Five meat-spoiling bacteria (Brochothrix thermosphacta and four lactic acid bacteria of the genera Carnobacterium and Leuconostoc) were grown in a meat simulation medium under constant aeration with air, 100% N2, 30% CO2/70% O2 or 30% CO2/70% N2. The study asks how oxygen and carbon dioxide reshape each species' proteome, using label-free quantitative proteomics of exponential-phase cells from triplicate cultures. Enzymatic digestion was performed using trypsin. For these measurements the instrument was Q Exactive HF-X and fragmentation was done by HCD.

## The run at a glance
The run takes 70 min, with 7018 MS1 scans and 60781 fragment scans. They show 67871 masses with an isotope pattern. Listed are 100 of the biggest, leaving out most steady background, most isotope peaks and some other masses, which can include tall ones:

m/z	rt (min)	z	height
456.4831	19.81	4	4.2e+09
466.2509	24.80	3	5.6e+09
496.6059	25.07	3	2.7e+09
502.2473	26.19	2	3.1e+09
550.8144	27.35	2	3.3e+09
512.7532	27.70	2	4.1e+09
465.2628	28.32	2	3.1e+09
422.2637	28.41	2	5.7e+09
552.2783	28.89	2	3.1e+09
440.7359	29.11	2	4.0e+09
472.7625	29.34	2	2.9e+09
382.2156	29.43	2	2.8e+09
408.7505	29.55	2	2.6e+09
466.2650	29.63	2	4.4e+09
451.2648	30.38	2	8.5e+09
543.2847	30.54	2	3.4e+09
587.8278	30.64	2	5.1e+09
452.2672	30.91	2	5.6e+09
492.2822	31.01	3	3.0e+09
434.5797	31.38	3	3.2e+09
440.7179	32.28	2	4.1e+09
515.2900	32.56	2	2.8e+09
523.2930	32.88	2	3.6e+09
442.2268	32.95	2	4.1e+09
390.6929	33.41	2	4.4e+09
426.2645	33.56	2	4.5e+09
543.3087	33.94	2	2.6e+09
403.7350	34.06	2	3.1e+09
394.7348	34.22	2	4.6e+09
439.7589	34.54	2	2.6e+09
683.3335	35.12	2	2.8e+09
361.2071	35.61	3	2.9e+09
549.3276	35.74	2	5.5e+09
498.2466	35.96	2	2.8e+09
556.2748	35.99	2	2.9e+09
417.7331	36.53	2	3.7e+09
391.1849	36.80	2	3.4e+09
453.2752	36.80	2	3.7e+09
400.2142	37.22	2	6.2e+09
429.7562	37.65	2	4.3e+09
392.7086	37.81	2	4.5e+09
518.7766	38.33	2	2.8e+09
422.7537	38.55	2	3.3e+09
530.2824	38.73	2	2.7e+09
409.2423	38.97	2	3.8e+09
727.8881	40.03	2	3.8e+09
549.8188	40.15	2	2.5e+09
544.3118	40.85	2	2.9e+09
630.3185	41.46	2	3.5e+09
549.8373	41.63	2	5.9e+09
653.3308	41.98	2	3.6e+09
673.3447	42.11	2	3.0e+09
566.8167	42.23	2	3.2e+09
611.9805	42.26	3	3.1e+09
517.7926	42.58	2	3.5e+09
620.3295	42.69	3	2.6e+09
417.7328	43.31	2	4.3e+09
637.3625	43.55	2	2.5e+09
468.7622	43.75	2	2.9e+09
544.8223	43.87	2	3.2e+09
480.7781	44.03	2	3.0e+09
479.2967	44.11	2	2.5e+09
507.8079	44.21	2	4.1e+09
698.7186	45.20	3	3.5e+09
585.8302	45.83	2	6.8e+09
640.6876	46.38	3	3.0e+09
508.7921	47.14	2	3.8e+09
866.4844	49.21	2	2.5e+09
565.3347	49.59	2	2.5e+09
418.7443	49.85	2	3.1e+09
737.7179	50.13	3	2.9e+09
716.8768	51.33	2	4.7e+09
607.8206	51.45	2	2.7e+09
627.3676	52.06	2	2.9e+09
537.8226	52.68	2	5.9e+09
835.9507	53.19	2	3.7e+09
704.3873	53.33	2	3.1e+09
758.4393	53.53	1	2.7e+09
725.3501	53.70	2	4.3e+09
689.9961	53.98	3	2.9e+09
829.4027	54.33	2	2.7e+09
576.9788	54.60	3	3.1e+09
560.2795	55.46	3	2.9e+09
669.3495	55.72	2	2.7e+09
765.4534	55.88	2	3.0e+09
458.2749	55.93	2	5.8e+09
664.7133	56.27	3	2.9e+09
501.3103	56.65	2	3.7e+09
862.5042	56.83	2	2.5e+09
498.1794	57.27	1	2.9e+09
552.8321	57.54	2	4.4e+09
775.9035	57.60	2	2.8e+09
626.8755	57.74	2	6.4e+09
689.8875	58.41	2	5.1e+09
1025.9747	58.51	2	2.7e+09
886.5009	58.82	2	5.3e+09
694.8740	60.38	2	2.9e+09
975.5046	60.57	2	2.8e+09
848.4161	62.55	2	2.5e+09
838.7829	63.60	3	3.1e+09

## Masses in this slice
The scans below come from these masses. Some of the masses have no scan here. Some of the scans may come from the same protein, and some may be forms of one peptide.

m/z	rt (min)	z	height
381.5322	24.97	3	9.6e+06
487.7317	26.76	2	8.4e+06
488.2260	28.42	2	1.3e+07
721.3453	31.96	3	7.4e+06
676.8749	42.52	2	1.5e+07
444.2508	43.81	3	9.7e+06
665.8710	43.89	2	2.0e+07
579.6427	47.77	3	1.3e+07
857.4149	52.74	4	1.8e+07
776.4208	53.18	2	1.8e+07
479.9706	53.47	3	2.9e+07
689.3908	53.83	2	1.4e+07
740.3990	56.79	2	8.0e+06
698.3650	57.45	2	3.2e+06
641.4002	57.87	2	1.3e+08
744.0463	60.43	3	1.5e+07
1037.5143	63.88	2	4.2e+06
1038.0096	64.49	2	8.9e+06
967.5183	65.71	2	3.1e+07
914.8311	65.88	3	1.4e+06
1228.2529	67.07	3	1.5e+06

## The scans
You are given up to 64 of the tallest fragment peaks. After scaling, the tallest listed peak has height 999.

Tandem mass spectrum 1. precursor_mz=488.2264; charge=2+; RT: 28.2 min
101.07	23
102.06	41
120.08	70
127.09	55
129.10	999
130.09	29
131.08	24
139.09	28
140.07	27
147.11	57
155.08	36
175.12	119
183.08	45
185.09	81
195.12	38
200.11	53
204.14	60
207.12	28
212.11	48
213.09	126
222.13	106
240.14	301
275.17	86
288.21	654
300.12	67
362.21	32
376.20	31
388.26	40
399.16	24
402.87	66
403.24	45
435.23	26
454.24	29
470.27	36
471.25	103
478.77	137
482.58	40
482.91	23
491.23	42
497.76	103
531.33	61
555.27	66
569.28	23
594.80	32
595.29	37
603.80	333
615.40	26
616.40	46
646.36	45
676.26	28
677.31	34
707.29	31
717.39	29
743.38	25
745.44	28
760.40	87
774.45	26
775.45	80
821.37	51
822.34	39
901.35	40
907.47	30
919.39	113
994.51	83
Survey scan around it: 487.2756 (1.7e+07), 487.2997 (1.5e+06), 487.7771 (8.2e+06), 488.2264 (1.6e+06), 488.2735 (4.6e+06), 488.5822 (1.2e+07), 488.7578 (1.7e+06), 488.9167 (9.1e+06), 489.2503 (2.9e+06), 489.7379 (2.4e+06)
Assignments: 127.09 (a2); 155.08 (b2); 175.12 (y1); 212.11 (b3); 376.20 (y3); 491.23 (y4); 677.31 (y5); 821.37 (y7)
Ranked matches:
1) GPGSWN[+0.9840]SNR	0.75
Protein: S4 domain-containing protein YaaA (yaaA, A0AB35FYX7), if the peptide is right

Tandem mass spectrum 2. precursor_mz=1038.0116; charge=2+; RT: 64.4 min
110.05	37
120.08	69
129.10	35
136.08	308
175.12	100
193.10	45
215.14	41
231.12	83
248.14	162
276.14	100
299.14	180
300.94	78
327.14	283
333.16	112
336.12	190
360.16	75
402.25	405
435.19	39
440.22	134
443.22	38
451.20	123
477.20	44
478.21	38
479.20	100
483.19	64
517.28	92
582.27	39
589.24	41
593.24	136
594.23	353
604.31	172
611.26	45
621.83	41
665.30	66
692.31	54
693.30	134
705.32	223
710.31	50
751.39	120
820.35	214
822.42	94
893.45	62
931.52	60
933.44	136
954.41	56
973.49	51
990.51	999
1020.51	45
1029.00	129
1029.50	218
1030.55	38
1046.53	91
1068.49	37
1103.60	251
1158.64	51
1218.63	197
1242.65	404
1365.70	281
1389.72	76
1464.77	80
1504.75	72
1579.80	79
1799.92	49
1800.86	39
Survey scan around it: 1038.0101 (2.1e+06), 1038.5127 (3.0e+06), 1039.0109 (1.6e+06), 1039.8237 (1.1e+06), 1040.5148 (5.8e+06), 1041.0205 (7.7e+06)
Assignments: 120.08 (imm(F)); 136.08 (imm(Y)); 175.12 (y1); 299.14 (a2); 327.14 (b2); 360.16 (int LMD); 440.22 (b3); 621.83 (y11²⁺); 705.32 (y6); 820.35 (y7); 933.44 (y8); 1029.00 (p-H2O²⁺); 1029.50 (y9-NH3); 1046.53 (y9); 1242.65 (y11); 1389.72 (y12); 1504.75 (y13)
Ranked matches:
1) YYLMDFPVLLN[+0.9840]GETENR	0.99
Protein: S4 domain-containing protein YaaA (yaaA, A0AB35FYX7)

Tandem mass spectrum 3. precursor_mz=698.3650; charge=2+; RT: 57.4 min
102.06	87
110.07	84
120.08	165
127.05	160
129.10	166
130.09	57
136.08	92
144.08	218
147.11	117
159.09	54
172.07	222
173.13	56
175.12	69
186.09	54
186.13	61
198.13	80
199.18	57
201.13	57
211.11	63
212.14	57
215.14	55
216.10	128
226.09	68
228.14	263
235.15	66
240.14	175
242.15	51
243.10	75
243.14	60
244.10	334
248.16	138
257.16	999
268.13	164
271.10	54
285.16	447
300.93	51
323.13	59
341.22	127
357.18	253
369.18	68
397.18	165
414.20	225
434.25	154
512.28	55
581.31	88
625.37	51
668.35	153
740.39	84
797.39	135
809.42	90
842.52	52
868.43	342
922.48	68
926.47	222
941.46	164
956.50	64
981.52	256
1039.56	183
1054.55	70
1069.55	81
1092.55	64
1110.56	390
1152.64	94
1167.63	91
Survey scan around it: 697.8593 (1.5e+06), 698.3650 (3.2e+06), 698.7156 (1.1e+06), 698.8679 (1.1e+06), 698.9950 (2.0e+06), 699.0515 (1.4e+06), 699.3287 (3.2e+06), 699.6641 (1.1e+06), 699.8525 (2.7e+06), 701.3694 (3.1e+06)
Assignments: 102.06 (imm(E)); 129.10 (y1-H2O); 130.09 (y1-NH3); 136.08 (imm(Y)); 147.11 (y1); 159.09 (imm(W)); 216.10 (a2); 226.09 (b2-H2O); 244.10 (b2); 248.16 (y2); 357.18 (b3); 512.28 (y4); 625.37 (y5); 740.39 (y6); 926.47 (y7); 1039.56 (y8); 1152.64 (y9)
Ranked matches:
1) NELLWDLTYTK	0.90
Protein: Ribosome maturation factor RimP (rimP, A0AB35FWU1)

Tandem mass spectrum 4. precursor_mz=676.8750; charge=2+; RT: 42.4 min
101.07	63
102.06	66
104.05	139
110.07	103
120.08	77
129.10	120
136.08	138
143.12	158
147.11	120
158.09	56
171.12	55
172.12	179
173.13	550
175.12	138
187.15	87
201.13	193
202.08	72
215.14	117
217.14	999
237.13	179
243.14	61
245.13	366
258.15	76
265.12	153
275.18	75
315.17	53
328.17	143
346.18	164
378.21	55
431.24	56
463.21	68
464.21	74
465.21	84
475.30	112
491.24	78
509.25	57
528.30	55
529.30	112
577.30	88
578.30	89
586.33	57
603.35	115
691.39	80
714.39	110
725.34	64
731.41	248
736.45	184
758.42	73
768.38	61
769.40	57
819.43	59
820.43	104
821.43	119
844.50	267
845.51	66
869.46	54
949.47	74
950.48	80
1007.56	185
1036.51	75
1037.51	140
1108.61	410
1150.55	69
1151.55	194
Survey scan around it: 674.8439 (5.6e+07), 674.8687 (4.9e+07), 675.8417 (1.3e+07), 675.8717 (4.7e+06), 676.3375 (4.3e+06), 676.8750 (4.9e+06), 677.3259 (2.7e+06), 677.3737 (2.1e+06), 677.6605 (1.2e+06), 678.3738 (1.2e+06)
Assignments: 101.07 (imm(Q)); 104.05 (imm(M)); 129.10 (y1-H2O); 136.08 (imm(Y)); 147.11 (y1); 173.13 (int TV-CO); 187.15 (int IT-CO); 201.13 (int TV); 215.14 (int IT); 217.14 (a2); 237.13 (int TY-CO); 245.13 (b2); 258.15 (y2-NH3); 265.12 (int TY); 275.18 (y2); 328.17 (b3-H2O); 346.18 (b3); 378.21 (int ITY); 475.30 (y4); 491.24 (b4-H2O); 509.25 (b4); 586.33 (y5-NH3); 603.35 (y5); 714.39 (y6-NH3); 731.41 (y6); 844.50 (y7); 1007.56 (y8); 1108.61 (y9)
Ranked matches:
1) MITYIQQTVQK	0.99
Protein: Cell division protein (KII88_03755, A0AB35FYS6)

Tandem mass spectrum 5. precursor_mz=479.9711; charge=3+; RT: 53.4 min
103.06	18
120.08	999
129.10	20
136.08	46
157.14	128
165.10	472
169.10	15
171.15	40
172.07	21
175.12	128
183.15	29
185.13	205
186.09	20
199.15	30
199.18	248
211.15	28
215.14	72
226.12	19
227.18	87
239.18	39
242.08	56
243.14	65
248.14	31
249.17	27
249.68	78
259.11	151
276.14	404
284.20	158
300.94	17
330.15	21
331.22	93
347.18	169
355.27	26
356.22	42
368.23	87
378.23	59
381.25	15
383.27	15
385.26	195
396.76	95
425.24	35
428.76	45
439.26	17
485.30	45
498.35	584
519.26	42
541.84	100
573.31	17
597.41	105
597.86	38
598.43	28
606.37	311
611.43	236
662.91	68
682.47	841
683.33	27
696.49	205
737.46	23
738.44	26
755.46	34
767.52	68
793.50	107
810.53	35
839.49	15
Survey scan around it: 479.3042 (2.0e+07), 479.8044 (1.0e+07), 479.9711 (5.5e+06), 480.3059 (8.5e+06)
Assignments: 175.12 (y1); 199.18 (a2); 227.18 (b2); 331.22 (y2); 356.22 (b3); 378.23 (y6²⁺); 428.76 (y7²⁺); 485.30 (y8²⁺); 541.84 (y9²⁺); 606.37 (y10²⁺); 662.91 (y11²⁺); 737.46 (y6-H2O); 755.46 (y6); 839.49 (y7-NH3)
Ranked matches:
1) IIELITPIVDRR	0.99
Protein: Ribosome maturation factor RimP (rimP, A0AB35FWU1)

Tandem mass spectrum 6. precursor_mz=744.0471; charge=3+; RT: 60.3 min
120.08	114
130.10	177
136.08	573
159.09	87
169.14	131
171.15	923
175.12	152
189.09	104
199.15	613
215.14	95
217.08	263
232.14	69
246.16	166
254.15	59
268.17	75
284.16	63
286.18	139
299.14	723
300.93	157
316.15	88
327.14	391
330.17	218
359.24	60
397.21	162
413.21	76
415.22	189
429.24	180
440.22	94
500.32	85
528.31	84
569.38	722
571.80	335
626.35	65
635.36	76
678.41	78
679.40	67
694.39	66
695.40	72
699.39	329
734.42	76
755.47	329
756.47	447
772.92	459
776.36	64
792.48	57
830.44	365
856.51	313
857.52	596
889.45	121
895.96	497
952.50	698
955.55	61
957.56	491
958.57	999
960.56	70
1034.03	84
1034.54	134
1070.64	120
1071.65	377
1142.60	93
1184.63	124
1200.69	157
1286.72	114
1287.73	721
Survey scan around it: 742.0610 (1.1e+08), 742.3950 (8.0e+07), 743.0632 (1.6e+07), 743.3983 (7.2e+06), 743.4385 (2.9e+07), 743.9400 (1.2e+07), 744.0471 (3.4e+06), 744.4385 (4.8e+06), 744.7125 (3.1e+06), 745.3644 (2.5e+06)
Relative to scan 2, this peptide measures about 155.11 Da heavier. The peaks in common include that scan's b2, b3 and y1. Moved by the same mass, divided by the ion's charge: that scan's y11²⁺ to 699.39 (y12²⁺ here).
Assignments: 120.08 (imm(F)); 136.08 (imm(Y)); 175.12 (y1); 299.14 (a2); 327.14 (b2); 440.22 (b3); 699.39 (y12²⁺); 772.92 (y13²⁺); 830.44 (y14²⁺); 895.96 (y15²⁺); 952.50 (y16²⁺); 1034.03 (y17²⁺); 1034.54 (y17²⁺ iso1)
Ranked matches:
1) YYLMDFPVLLNGETENRR	0.90
Protein: S4 domain-containing protein YaaA (yaaA, A0AB35FYX7)
Another precursor seems to contribute: VVSELTTWPLLAR (2+, m/z 742.94): 199.15 (b2); 246.16 (y2); 286.18 (b3); 359.24 (y3); 415.22 (b4); 528.31 (b5); 569.38 (y5); 755.47 (y6); 856.51 (y7); 957.56 (y8); 1070.64 (y9); 1286.72 (y11)

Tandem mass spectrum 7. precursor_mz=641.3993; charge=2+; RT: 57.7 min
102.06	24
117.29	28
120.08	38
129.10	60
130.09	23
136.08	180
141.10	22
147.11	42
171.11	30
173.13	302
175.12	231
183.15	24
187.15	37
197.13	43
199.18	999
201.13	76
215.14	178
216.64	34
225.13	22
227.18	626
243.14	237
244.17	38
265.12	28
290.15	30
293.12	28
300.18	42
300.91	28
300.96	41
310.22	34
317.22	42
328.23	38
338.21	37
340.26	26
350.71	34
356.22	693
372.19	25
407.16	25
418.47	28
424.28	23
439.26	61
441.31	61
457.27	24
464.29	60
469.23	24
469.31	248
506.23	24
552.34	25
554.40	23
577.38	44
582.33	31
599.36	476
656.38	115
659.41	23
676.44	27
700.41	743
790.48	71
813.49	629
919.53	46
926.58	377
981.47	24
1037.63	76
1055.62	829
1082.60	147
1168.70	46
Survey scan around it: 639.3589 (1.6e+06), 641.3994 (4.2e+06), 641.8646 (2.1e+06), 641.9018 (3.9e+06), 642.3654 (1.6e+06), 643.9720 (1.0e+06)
Relative to scan 5, the neutral mass is about 156.11 Da lighter. Shared peaks include that scan's b2, b3 and y1. Shifted by that mass, divided by the ion's charge: scan 5's y6 to 599.36 (y5 here), y6²⁺ to 300.18 (y5²⁺ here), y7²⁺ to 350.71 (y6²⁺ here).
Assignments: 102.06 (imm(E)); 175.12 (y1); 187.15 (int IT-CO); 197.13 (int IT-H2O); 199.18 (a2); 215.14 (int IT); 225.13 (int IE-H2O); 227.18 (b2); 243.14 (int IE); 290.15 (y2); 300.18 (y5²⁺); 310.22 (int PIV); 328.23 (a3); 338.21 (b3-H2O); 350.71 (y6²⁺); 356.22 (b3); 372.19 (y3-NH3); 441.31 (a4); 457.27 (int ELIT); 469.31 (b4); 599.36 (y5); 700.41 (y6); 813.49 (y7); 926.58 (y8); 1055.62 (y9); 1168.70 (y10)
Ranked matches:
1) IIELITPIVDR	0.99
Protein: Ribosome maturation factor RimP (rimP, A0AB35FWU1)

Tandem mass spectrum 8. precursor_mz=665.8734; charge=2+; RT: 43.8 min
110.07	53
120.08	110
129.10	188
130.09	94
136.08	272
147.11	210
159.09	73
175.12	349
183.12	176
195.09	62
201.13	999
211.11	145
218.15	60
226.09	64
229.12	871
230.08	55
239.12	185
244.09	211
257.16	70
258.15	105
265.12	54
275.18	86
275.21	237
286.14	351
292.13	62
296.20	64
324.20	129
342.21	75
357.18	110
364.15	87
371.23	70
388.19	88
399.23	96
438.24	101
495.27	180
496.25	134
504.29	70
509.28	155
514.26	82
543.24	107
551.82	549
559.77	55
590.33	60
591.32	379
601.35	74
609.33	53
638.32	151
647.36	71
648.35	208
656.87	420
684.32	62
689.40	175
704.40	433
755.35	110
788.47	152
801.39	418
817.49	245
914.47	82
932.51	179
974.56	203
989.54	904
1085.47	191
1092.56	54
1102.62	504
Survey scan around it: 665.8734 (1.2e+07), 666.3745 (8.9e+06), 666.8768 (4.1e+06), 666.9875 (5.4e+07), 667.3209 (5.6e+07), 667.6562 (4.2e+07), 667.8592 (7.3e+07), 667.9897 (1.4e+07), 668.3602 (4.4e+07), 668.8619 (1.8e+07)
Assignments: 129.10 (y1-H2O); 130.09 (y1-NH3); 147.11 (y1); 201.13 (a2); 211.11 (b2-H2O); 229.12 (b2); 230.08 (int ND); 275.21 (y2); 286.14 (int IGD); 324.20 (b3-H2O); 342.21 (b3); 371.23 (a4); 399.23 (b4); 495.27 (y9²⁺); 496.25 (b5-H2O); 504.29 (y4); 514.26 (b5); 551.82 (y10²⁺); 591.32 (y5); 601.35 (y11²⁺); 609.33 (b6-H2O); 656.87 (p-H2O²⁺); 704.40 (y6); 817.49 (y7); 932.51 (y8); 989.54 (y9); 1102.62 (y10)
Ranked matches:
1) EVIGDILSNDKK	0.99
Protein: Cell division protein (KII88_03755, A0AB35FYS6)

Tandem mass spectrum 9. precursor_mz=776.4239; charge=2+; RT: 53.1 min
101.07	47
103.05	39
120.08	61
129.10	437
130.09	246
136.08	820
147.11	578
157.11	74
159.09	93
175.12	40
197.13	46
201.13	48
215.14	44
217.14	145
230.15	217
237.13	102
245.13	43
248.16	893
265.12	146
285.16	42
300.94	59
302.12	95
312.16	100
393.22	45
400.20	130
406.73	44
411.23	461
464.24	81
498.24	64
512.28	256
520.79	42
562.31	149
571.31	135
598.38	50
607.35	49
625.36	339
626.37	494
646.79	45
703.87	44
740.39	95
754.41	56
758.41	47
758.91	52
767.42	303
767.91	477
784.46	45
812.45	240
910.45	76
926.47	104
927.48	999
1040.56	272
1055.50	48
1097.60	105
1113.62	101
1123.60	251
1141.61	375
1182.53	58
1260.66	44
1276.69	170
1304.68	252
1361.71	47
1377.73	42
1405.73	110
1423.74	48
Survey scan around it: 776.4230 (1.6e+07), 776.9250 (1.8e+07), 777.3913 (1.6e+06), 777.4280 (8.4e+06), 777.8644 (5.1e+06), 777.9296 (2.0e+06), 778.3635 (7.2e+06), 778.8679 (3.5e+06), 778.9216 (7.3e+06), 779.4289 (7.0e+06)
Against scan 3, the neutral mass is about 156.12 Da heavier. Recurring here: scan 3's y1, y2, y4, y5, y6 and y7.
Assignments: 129.10 (y1-H2O); 130.09 (y1-NH3); 136.08 (imm(Y)); 147.11 (y1); 159.09 (imm(W)); 197.13 (int LT-H2O); 215.14 (int LT); 230.15 (y2-H2O); 237.13 (int TY-CO); 248.16 (y2); 265.12 (int TY); 302.12 (int WD); 393.22 (y3-H2O); 400.20 (b3); 406.73 (b6²⁺); 411.23 (y3); 464.24 (b7²⁺); 512.28 (y4); 520.79 (b8²⁺); 562.31 (b9-H2O²⁺); 571.31 (b9²⁺); 598.38 (a5); 607.35 (y5-H2O); 625.36 (y5); 626.37 (b5); 740.39 (y6); 767.42 (p-H2O²⁺); 767.91 (p-NH3²⁺); 784.46 (a6); 812.45 (b6); 910.45 (b7-NH3); 926.47 (y7); 927.48 (b7); 1040.56 (b8); 1113.62 (a9); 1123.60 (b9-H2O); 1141.61 (b9); 1276.69 (a10); 1304.68 (b10); 1377.73 (a11); 1405.73 (b11)
Ranked matches:
1) RNELLWDLTYTK	0.99
Protein: Ribosome maturation factor RimP (rimP, A0AB35FWU1)

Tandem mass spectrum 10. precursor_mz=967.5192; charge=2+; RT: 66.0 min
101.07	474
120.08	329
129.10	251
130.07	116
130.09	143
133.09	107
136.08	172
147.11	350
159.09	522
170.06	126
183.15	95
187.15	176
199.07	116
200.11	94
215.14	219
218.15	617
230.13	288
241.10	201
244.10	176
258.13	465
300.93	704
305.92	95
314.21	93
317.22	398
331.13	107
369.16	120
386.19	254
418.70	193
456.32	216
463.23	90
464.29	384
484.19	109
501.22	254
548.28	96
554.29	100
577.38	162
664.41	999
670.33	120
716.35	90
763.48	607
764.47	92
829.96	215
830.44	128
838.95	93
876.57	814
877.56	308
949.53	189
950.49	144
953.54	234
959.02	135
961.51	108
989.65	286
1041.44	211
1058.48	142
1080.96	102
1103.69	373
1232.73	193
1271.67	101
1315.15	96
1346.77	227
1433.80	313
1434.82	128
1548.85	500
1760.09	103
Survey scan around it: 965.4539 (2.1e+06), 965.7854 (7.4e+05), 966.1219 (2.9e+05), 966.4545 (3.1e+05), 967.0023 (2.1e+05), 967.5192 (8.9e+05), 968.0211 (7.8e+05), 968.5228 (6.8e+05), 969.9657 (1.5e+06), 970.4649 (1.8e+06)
Assignments: 101.07 (imm(Q)); 120.08 (imm(F)); 129.10 (y1-H2O); 130.09 (y1-NH3); 147.11 (y1); 159.09 (imm(W)); 200.11 (int AQ); 218.15 (y2); 230.13 (a2); 244.10 (int QD); 258.13 (b2); 317.22 (y3); 331.13 (int QDS); 369.16 (b3-NH3); 386.19 (b3); 464.29 (y4); 484.19 (b4-NH3); 501.22 (b4); 577.38 (y5); 664.41 (y6); 763.48 (y7); 829.96 (y15-H2O²⁺); 830.44 (y15-NH3²⁺); 838.95 (y15²⁺); 876.57 (y8); 959.02 (p-NH3²⁺); 989.65 (y9); 1041.44 (b9-NH3); 1058.48 (b9); 1103.69 (y10); 1232.73 (y11); 1346.77 (y12); 1433.80 (y13); 1548.85 (y14)
Ranked matches:
1) WAQDSNENILVSLFVAK	0.99
Protein: Ribosome maturation factor RimP (rimP, A0AB35FWU1)

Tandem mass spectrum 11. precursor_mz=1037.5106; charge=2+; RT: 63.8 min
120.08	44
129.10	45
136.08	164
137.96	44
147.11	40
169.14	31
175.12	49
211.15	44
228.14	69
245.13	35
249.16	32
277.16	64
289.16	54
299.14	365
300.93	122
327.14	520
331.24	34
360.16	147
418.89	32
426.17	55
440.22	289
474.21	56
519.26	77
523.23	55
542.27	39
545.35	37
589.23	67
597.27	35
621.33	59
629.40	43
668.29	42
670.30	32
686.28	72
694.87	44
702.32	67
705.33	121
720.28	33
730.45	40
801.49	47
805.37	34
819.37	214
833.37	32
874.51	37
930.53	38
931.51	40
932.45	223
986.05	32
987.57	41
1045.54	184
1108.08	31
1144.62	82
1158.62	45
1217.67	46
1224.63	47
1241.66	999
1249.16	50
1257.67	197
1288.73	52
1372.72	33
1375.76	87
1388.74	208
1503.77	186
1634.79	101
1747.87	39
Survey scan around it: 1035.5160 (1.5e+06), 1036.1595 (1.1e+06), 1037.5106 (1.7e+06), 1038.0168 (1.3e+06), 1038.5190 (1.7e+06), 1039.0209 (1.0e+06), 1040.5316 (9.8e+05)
Compared with scan 2, the neutral mass is about 1.00 Da lighter. Shared peaks include that scan's b2, b3, y1 and y6. Shifted by that mass, divided by the ion's charge: scan 2's y7 to 819.37, y8 to 932.45, y9 to 1045.54, y11 to 1241.66, y11²⁺ to 621.33.
Assignments: 120.08 (imm(F)); 136.08 (imm(Y)); 175.12 (y1); 228.14 (int LN); 245.13 (int LM); 249.16 (int YL-CO); 277.16 (int YL); 289.16 (y2); 299.14 (a2); 327.14 (b2); 360.16 (int LMD); 440.22 (b3); 519.26 (y4); 523.23 (int YLMD); 621.33 (y11²⁺); 668.29 (b5-H2O); 686.28 (b5); 694.87 (y12²⁺); 705.33 (y6); 805.37 (a6); 819.37 (y7); 833.37 (b6); 932.45 (y8); 1045.54 (y9); 1144.62 (y10); 1224.63 (y11-NH3); 1241.66 (y11); 1388.74 (y12); 1503.77 (y13); 1634.79 (y14); 1747.87 (y15)
Ranked matches:
1) YYLMDFPVLLNGETENR	0.99
Protein: S4 domain-containing protein YaaA (yaaA, A0AB35FYX7)

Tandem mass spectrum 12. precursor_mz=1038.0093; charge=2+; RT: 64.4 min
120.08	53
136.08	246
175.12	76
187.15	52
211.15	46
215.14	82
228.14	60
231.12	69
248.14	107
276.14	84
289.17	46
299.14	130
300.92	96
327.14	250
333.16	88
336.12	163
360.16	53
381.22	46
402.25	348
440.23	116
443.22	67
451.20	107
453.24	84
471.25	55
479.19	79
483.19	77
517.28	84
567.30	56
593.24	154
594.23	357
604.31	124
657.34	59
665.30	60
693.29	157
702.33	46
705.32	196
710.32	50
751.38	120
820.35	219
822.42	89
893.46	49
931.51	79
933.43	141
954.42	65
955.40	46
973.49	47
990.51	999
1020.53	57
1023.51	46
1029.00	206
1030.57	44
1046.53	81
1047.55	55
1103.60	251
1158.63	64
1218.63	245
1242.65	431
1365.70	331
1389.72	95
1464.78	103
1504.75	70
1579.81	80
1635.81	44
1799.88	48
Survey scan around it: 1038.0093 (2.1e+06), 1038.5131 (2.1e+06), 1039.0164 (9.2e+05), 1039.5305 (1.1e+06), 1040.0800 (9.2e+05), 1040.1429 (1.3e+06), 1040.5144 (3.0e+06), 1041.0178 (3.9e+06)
The same precursor as scan 2 and at about the same time. Recurring here: scan 2's y1, y6, y7, y8, y9, y11, y12 and y13.
Assignments: 120.08 (imm(F)); 136.08 (imm(Y)); 175.12 (y1); 289.17 (y2); 299.14 (a2); 327.14 (b2); 360.16 (int LMD); 440.23 (b3); 705.32 (y6); 820.35 (y7); 933.43 (y8); 1029.00 (p-H2O²⁺); 1046.53 (y9); 1242.65 (y11); 1389.72 (y12); 1504.75 (y13)
Ranked matches:
1) YYLMDFPVLLN[+0.9840]GETENR	0.99
Protein: S4 domain-containing protein YaaA (yaaA, A0AB35FYX7)

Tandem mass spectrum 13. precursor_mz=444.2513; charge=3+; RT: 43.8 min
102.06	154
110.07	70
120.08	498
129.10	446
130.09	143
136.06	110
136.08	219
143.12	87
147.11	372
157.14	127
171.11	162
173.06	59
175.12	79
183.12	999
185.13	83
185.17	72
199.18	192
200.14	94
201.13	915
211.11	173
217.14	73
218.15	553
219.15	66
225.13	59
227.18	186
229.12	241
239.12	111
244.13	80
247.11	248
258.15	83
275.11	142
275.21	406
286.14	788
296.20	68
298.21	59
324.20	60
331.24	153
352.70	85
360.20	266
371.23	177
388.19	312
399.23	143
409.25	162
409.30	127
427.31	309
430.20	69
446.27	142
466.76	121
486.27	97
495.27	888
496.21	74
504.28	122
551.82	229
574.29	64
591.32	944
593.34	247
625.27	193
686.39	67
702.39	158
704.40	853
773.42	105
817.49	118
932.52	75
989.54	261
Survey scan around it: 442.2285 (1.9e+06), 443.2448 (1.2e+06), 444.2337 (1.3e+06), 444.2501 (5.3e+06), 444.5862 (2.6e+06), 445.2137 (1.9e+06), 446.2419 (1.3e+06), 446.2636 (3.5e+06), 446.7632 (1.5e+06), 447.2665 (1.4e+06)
Same neutral mass as scan 8, at another charge and at about the same time. Shared peaks include scan 8's y4, y5, y6, y7, y8, y9, y9²⁺ and y10²⁺.
Assignments: 102.06 (a1); 129.10 (y1-H2O); 130.09 (y1-NH3); 143.12 (int IG-CO); 147.11 (y1); 171.11 (int IG); 173.06 (int GD); 199.18 (int IL-CO); 201.13 (a2); 211.11 (b2-H2O); 227.18 (int IL); 229.12 (b2); 244.13 (y4-NH3²⁺); 275.21 (y2); 286.14 (int IGD); 324.20 (b3-H2O); 352.70 (y6²⁺); 371.23 (a4); 399.23 (b4); 409.25 (y7²⁺); 430.20 (int LSND); 466.76 (y8²⁺); 495.27 (y9²⁺); 504.28 (y4); 551.82 (y10²⁺); 574.29 (y5-NH3); 591.32 (y5); 686.39 (y6-H2O); 704.40 (y6); 817.49 (y7); 932.52 (y8); 989.54 (y9)
Ranked matches:
1) EVIGDILSNDKK	0.99
Protein: Cell division protein (KII88_03755, A0AB35FYS6)
Another precursor seems to contribute: THQEEIFDIAK (3+, m/z 444.23): 218.15 (y2); 239.12 (b2); 331.24 (y3); 446.27 (y4); 593.34 (y5); 625.27 (b5)

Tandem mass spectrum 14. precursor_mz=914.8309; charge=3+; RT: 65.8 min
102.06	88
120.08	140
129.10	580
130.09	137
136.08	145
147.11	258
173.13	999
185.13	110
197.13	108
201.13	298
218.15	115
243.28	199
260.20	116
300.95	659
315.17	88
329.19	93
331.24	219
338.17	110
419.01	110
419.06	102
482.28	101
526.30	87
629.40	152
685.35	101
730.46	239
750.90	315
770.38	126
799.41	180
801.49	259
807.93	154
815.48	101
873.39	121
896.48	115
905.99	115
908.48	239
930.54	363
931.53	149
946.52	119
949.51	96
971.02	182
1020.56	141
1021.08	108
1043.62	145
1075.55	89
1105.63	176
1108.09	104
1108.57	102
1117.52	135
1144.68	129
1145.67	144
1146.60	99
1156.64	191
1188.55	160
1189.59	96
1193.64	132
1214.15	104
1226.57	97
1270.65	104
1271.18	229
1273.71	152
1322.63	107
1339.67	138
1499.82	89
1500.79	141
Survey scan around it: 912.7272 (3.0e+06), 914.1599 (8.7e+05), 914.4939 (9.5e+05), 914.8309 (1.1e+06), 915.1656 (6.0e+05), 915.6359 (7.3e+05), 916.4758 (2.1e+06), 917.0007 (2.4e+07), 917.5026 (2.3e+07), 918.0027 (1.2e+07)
Assignments: 102.06 (imm(E)); 120.08 (imm(F)); 129.10 (y1-H2O); 130.09 (y1-NH3); 147.11 (y1); 173.13 (a2); 201.13 (b2); 218.15 (y2); 315.17 (b3); 331.24 (y3); 896.48 (b17²⁺); 905.99 (y16-NH3²⁺); 908.48 (p-NH3³⁺); 949.51 (y8); 971.02 (y17²⁺); 1020.56 (y18²⁺); 1105.63 (y20²⁺); 1270.65 (y23²⁺)
Ranked matches:
1) SLNDTGLVLLTDHGELILNFDEIAK with an M+2 precursor	0.85
Protein: Ribosome maturation factor RimP (rimP, A0AB35FWU1)

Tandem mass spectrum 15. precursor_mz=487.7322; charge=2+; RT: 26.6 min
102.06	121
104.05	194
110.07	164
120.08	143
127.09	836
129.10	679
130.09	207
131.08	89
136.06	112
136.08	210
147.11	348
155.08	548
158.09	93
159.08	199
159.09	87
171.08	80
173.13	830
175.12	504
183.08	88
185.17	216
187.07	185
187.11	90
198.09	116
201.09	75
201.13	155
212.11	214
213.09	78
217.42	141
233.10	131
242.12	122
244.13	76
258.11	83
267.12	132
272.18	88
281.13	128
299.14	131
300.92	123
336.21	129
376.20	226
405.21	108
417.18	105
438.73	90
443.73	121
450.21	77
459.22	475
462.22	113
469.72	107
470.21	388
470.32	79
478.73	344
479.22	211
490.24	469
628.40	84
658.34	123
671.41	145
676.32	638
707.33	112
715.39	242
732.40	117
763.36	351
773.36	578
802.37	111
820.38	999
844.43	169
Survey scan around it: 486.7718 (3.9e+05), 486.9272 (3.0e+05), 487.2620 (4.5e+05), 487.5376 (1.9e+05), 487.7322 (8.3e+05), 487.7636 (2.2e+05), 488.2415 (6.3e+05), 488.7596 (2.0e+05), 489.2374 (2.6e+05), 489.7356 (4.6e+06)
Assignments: 127.09 (a2); 155.08 (b2); 158.09 (y1-NH3); 159.09 (imm(W)); 175.12 (y1); 212.11 (b3); 242.12 (int PGS); 281.13 (b4-H2O); 299.14 (b4); 376.20 (y3); 450.21 (y8-H2O²⁺); 459.22 (y8²⁺); 478.73 (p-H2O²⁺); 490.24 (y4); 676.32 (y5); 763.36 (y6); 802.37 (y7-H2O); 820.38 (y7)
Ranked matches:
1) GPGSWNSNR	0.99
Protein: S4 domain-containing protein YaaA (yaaA, A0AB35FYX7)

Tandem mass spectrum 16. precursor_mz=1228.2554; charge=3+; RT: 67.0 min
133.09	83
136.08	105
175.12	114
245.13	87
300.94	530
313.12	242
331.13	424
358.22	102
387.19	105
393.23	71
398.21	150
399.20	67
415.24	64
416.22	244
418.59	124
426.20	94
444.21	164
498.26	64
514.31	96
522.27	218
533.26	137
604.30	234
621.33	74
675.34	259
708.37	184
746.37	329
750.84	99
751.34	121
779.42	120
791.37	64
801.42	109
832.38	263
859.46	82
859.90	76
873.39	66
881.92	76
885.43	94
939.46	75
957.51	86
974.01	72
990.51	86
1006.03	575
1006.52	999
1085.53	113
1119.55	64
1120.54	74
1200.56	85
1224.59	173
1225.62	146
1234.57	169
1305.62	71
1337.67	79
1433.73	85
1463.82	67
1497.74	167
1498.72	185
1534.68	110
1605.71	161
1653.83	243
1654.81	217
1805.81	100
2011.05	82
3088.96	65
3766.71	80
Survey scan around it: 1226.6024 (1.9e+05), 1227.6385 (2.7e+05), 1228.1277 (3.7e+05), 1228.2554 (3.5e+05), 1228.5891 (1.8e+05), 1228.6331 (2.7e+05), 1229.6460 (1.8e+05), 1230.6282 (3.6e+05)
Assignments: 136.08 (imm(Y)); 387.19 (y3-H2O); 533.26 (y4); 604.30 (y5); 675.34 (y6); 746.37 (y7); 750.84 (b13²⁺); 751.34 (b13²⁺ iso1); 832.38 (b14²⁺); 859.46 (y8); 859.90 (y16²⁺); 873.39 (b15-NH3²⁺); 881.92 (b15²⁺); 885.43 (b7); 990.51 (y9); 1085.53 (b9); 1119.55 (y10); 1200.56 (b10); 1234.57 (y11); 1305.62 (y12); 1534.68 (y14); 1605.71 (y15); 1805.81 (y17)
Ranked matches:
1) LYNHDEITVDGENYVISLADNADEMIAAAQEEK with an M+2 precursor	0.99
Protein: S4 domain-containing protein YaaA (yaaA, A0AB35FYX7)

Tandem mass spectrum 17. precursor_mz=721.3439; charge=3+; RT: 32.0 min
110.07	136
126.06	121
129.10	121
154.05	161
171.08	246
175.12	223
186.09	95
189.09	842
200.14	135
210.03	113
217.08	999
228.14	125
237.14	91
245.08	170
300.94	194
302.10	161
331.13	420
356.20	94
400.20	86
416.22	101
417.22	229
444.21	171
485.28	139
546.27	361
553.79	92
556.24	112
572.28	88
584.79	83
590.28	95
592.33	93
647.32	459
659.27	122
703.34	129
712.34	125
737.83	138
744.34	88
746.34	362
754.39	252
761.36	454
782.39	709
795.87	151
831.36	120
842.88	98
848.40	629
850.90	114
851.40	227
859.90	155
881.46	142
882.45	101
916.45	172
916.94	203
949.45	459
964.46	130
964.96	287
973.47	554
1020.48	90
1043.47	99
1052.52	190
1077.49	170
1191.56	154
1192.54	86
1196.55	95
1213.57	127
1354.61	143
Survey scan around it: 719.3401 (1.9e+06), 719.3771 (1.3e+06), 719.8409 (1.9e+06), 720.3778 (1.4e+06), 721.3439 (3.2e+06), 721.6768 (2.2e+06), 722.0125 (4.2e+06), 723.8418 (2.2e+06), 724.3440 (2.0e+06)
Assignments: 110.07 (imm(H)); 175.12 (y1); 189.09 (a2); 200.14 (int NL-CO); 217.08 (b2); 228.14 (int NL); 237.14 (int VH); 331.13 (b3); 356.20 (int NLQ); 400.20 (y3-NH3); 416.22 (a4); 417.22 (y3); 444.21 (b4); 546.27 (y4); 572.28 (b5); 647.32 (y5); 737.83 (y13-NH3²⁺); 744.34 (y6-NH3); 746.34 (y13²⁺); 761.36 (y6); 795.87 (y14²⁺); 831.36 (y7-NH3); 848.40 (y7); 850.90 (y15-H2O²⁺); 851.40 (y15-NH3²⁺); 859.90 (y15²⁺); 916.45 (y16²⁺); 949.45 (y8); 964.46 (y17-H2O²⁺); 964.96 (y17-NH3²⁺); 973.47 (y17²⁺); 1020.48 (y9); 1077.49 (y10); 1191.56 (y11); 1196.55 (b11-NH3); 1213.57 (b11); 1354.61 (y12)
Ranked matches:
1) SENLQVHYNGATSNTENQR	0.99
Protein: Cell division protein (KII88_03755, A0AB35FYS6)
Another precursor seems to contribute: DEGSGNVGTTNSFR (2+, m/z 720.83): 245.08 (b2); 302.10 (b3); 659.27 (b7); 782.39 (y7); 881.46 (y8); 1052.52 (y10)

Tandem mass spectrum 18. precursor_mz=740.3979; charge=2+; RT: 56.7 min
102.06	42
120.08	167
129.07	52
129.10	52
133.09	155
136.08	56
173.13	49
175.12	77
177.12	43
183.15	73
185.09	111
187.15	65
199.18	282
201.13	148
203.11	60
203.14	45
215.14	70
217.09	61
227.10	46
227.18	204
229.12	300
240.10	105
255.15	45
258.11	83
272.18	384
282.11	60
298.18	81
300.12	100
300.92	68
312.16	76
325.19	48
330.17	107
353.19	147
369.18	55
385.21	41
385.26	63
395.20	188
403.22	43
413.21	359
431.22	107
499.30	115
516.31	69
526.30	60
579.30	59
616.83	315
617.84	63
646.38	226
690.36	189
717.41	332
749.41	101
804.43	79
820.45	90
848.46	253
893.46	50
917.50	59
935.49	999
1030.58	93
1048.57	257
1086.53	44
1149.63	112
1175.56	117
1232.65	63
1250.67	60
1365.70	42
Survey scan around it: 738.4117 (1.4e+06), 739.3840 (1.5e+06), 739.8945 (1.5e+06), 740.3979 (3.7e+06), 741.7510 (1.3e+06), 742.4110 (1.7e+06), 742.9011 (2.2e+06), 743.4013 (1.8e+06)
Assignments: 120.08 (imm(F)); 175.12 (y1); 185.09 (int TT-H2O); 187.15 (int TI-CO); 201.13 (a2); 203.11 (int TT); 215.14 (int TI); 217.09 (int DT); 229.12 (b2); 255.15 (y2-NH3); 272.18 (y2); 312.16 (b3-H2O); 325.19 (int NIP); 330.17 (b3); 385.26 (y3); 403.22 (a4); 413.21 (b4-H2O); 431.22 (b4); 499.30 (y4); 526.30 (b5-H2O); 646.38 (y5); 717.41 (y6); 848.46 (y7); 935.49 (y8); 1048.57 (y9); 1149.63 (y10); 1250.67 (y11); 1365.70 (y12)
Ranked matches:
1) IDTTISMAFNIPR with an M+1 precursor	0.99
Protein: Cell division protein (KII88_03755, A0AB35FYS6)

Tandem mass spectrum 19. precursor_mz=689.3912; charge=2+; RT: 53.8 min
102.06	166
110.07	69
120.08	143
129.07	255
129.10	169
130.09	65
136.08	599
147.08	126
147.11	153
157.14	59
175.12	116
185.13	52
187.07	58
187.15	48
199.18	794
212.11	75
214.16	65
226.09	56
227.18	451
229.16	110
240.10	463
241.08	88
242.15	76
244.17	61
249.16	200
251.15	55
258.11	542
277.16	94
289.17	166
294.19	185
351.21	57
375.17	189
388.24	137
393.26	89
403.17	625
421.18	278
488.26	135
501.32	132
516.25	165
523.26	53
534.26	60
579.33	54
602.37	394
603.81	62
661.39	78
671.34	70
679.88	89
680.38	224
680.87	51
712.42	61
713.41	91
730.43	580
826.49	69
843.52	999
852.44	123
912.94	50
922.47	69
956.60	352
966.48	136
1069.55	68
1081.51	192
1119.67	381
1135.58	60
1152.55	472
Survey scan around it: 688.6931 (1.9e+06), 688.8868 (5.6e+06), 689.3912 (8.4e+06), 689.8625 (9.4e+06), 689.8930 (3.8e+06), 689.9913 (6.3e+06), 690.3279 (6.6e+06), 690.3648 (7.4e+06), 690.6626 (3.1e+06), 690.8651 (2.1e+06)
Assignments: 102.06 (a1); 136.08 (imm(Y)); 175.12 (y1); 199.18 (int IL-CO); 214.16 (int LQ-CO); 227.18 (int IL); 240.10 (b2-H2O); 241.08 (b2-NH3); 242.15 (int LQ); 249.16 (int YI-CO); 258.11 (b2); 277.16 (int YI); 289.17 (y2); 388.24 (y3); 403.17 (b3-H2O); 421.18 (b3); 501.32 (y4); 516.25 (b4-H2O); 534.26 (b4); 602.37 (y5); 679.88 (p-H2O²⁺); 680.38 (p-NH3²⁺); 712.42 (y6-H2O); 713.41 (y6-NH3); 730.43 (y6); 826.49 (y7-NH3); 843.52 (y7); 956.60 (y8); 1119.67 (y9)
Ranked matches:
1) EQYILQTLVNR with an M+1 precursor	0.99
Protein: Cell division protein (KII88_03755, A0AB35FYS6)

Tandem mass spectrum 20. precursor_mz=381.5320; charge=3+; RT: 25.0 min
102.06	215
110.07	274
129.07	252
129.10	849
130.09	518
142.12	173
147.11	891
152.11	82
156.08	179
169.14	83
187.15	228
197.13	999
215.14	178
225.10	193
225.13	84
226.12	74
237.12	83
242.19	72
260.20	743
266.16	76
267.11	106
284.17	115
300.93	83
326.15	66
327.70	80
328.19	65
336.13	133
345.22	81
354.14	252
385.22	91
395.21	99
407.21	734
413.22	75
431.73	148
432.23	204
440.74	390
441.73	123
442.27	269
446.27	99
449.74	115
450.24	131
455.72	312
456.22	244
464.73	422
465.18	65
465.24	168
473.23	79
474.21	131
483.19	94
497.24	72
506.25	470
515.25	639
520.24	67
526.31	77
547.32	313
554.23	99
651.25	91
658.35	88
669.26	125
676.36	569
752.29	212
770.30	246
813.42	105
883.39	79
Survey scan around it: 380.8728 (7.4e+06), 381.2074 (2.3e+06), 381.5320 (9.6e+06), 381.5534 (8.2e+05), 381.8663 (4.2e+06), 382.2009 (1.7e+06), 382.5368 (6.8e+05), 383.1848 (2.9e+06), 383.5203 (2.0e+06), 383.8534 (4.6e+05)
Assignments: 102.06 (imm(E)); 110.07 (imm(H)); 129.10 (y1-H2O); 130.09 (y1-NH3); 147.11 (y1); 242.19 (y2-H2O); 260.20 (y2); 267.11 (b2); 326.15 (a3); 336.13 (b3-H2O); 354.14 (b3); 446.27 (y4); 465.18 (b4-H2O); 483.19 (b4); 883.39 (b8)
Ranked matches:
1) HESETIDALK	0.98
Protein: 5-methyltetrahydropteroyltriglutamate--homocysteine methyltransferase (metE, A0A1D2LUW5, Brochothrix thermosphacta)

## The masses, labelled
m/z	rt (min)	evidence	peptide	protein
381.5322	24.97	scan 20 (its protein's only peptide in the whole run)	HESETIDALK	metE (rests on one peptide)
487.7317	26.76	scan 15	GPGSWNSNR	yaaA
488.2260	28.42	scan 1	GPGSWN[+0.9840]SNR (uncertain)	yaaA, if the peptide is right
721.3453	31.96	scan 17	SENLQVHYNGATSNTENQR	Cell division protein (A0AB35FYS6)
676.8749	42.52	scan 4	MITYIQQTVQK	Cell division protein (A0AB35FYS6)
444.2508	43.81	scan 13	EVIGDILSNDKK	Cell division protein (A0AB35FYS6)
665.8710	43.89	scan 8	EVIGDILSNDKK	Cell division protein (A0AB35FYS6)
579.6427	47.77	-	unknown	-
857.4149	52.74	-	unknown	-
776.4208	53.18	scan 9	RNELLWDLTYTK	rimP
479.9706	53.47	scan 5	IIELITPIVDRR	rimP
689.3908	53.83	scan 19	EQYILQTLVNR with an M+1 precursor	Cell division protein (A0AB35FYS6)
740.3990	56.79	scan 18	IDTTISMAFNIPR with an M+1 precursor	Cell division protein (A0AB35FYS6)
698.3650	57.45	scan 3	NELLWDLTYTK	rimP
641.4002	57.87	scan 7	IIELITPIVDR	rimP
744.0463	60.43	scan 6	YYLMDFPVLLNGETENRR	yaaA
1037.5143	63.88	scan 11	YYLMDFPVLLNGETENR	yaaA
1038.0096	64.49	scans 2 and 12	YYLMDFPVLLN[+0.9840]GETENR	yaaA
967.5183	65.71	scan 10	WAQDSNENILVSLFVAK	rimP
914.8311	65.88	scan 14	SLNDTGLVLLTDHGELILNFDEIAK with an M+2 precursor	rimP
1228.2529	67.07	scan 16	LYNHDEITVDGENYVISLADNADEMIAAAQEEK with an M+2 precursor	yaaA

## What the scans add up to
- Scans 2, 6, 11, 12, 15 and 16: 4 peptides of S4 domain-containing protein YaaA (yaaA, A0AB35FYX7). These scans cover residues 32-49, 53-85 and 145-153 of its 153 residues. Scan 1 may belong here too.
- Scans 3, 5, 7, 9, 10 and 14: 6 peptides of Ribosome maturation factor RimP (rimP, A0AB35FWU1). These scans cover residues 9-31, 99-115 and 127-151 of its 158 residues.
- Scans 4, 8, 13, 17, 18 and 19: 5 peptides of Cell division protein (KII88_03755, A0AB35FYS6). These scans cover residues 46-75, 123-134, 143-153 and 188-200 of its 263 residues.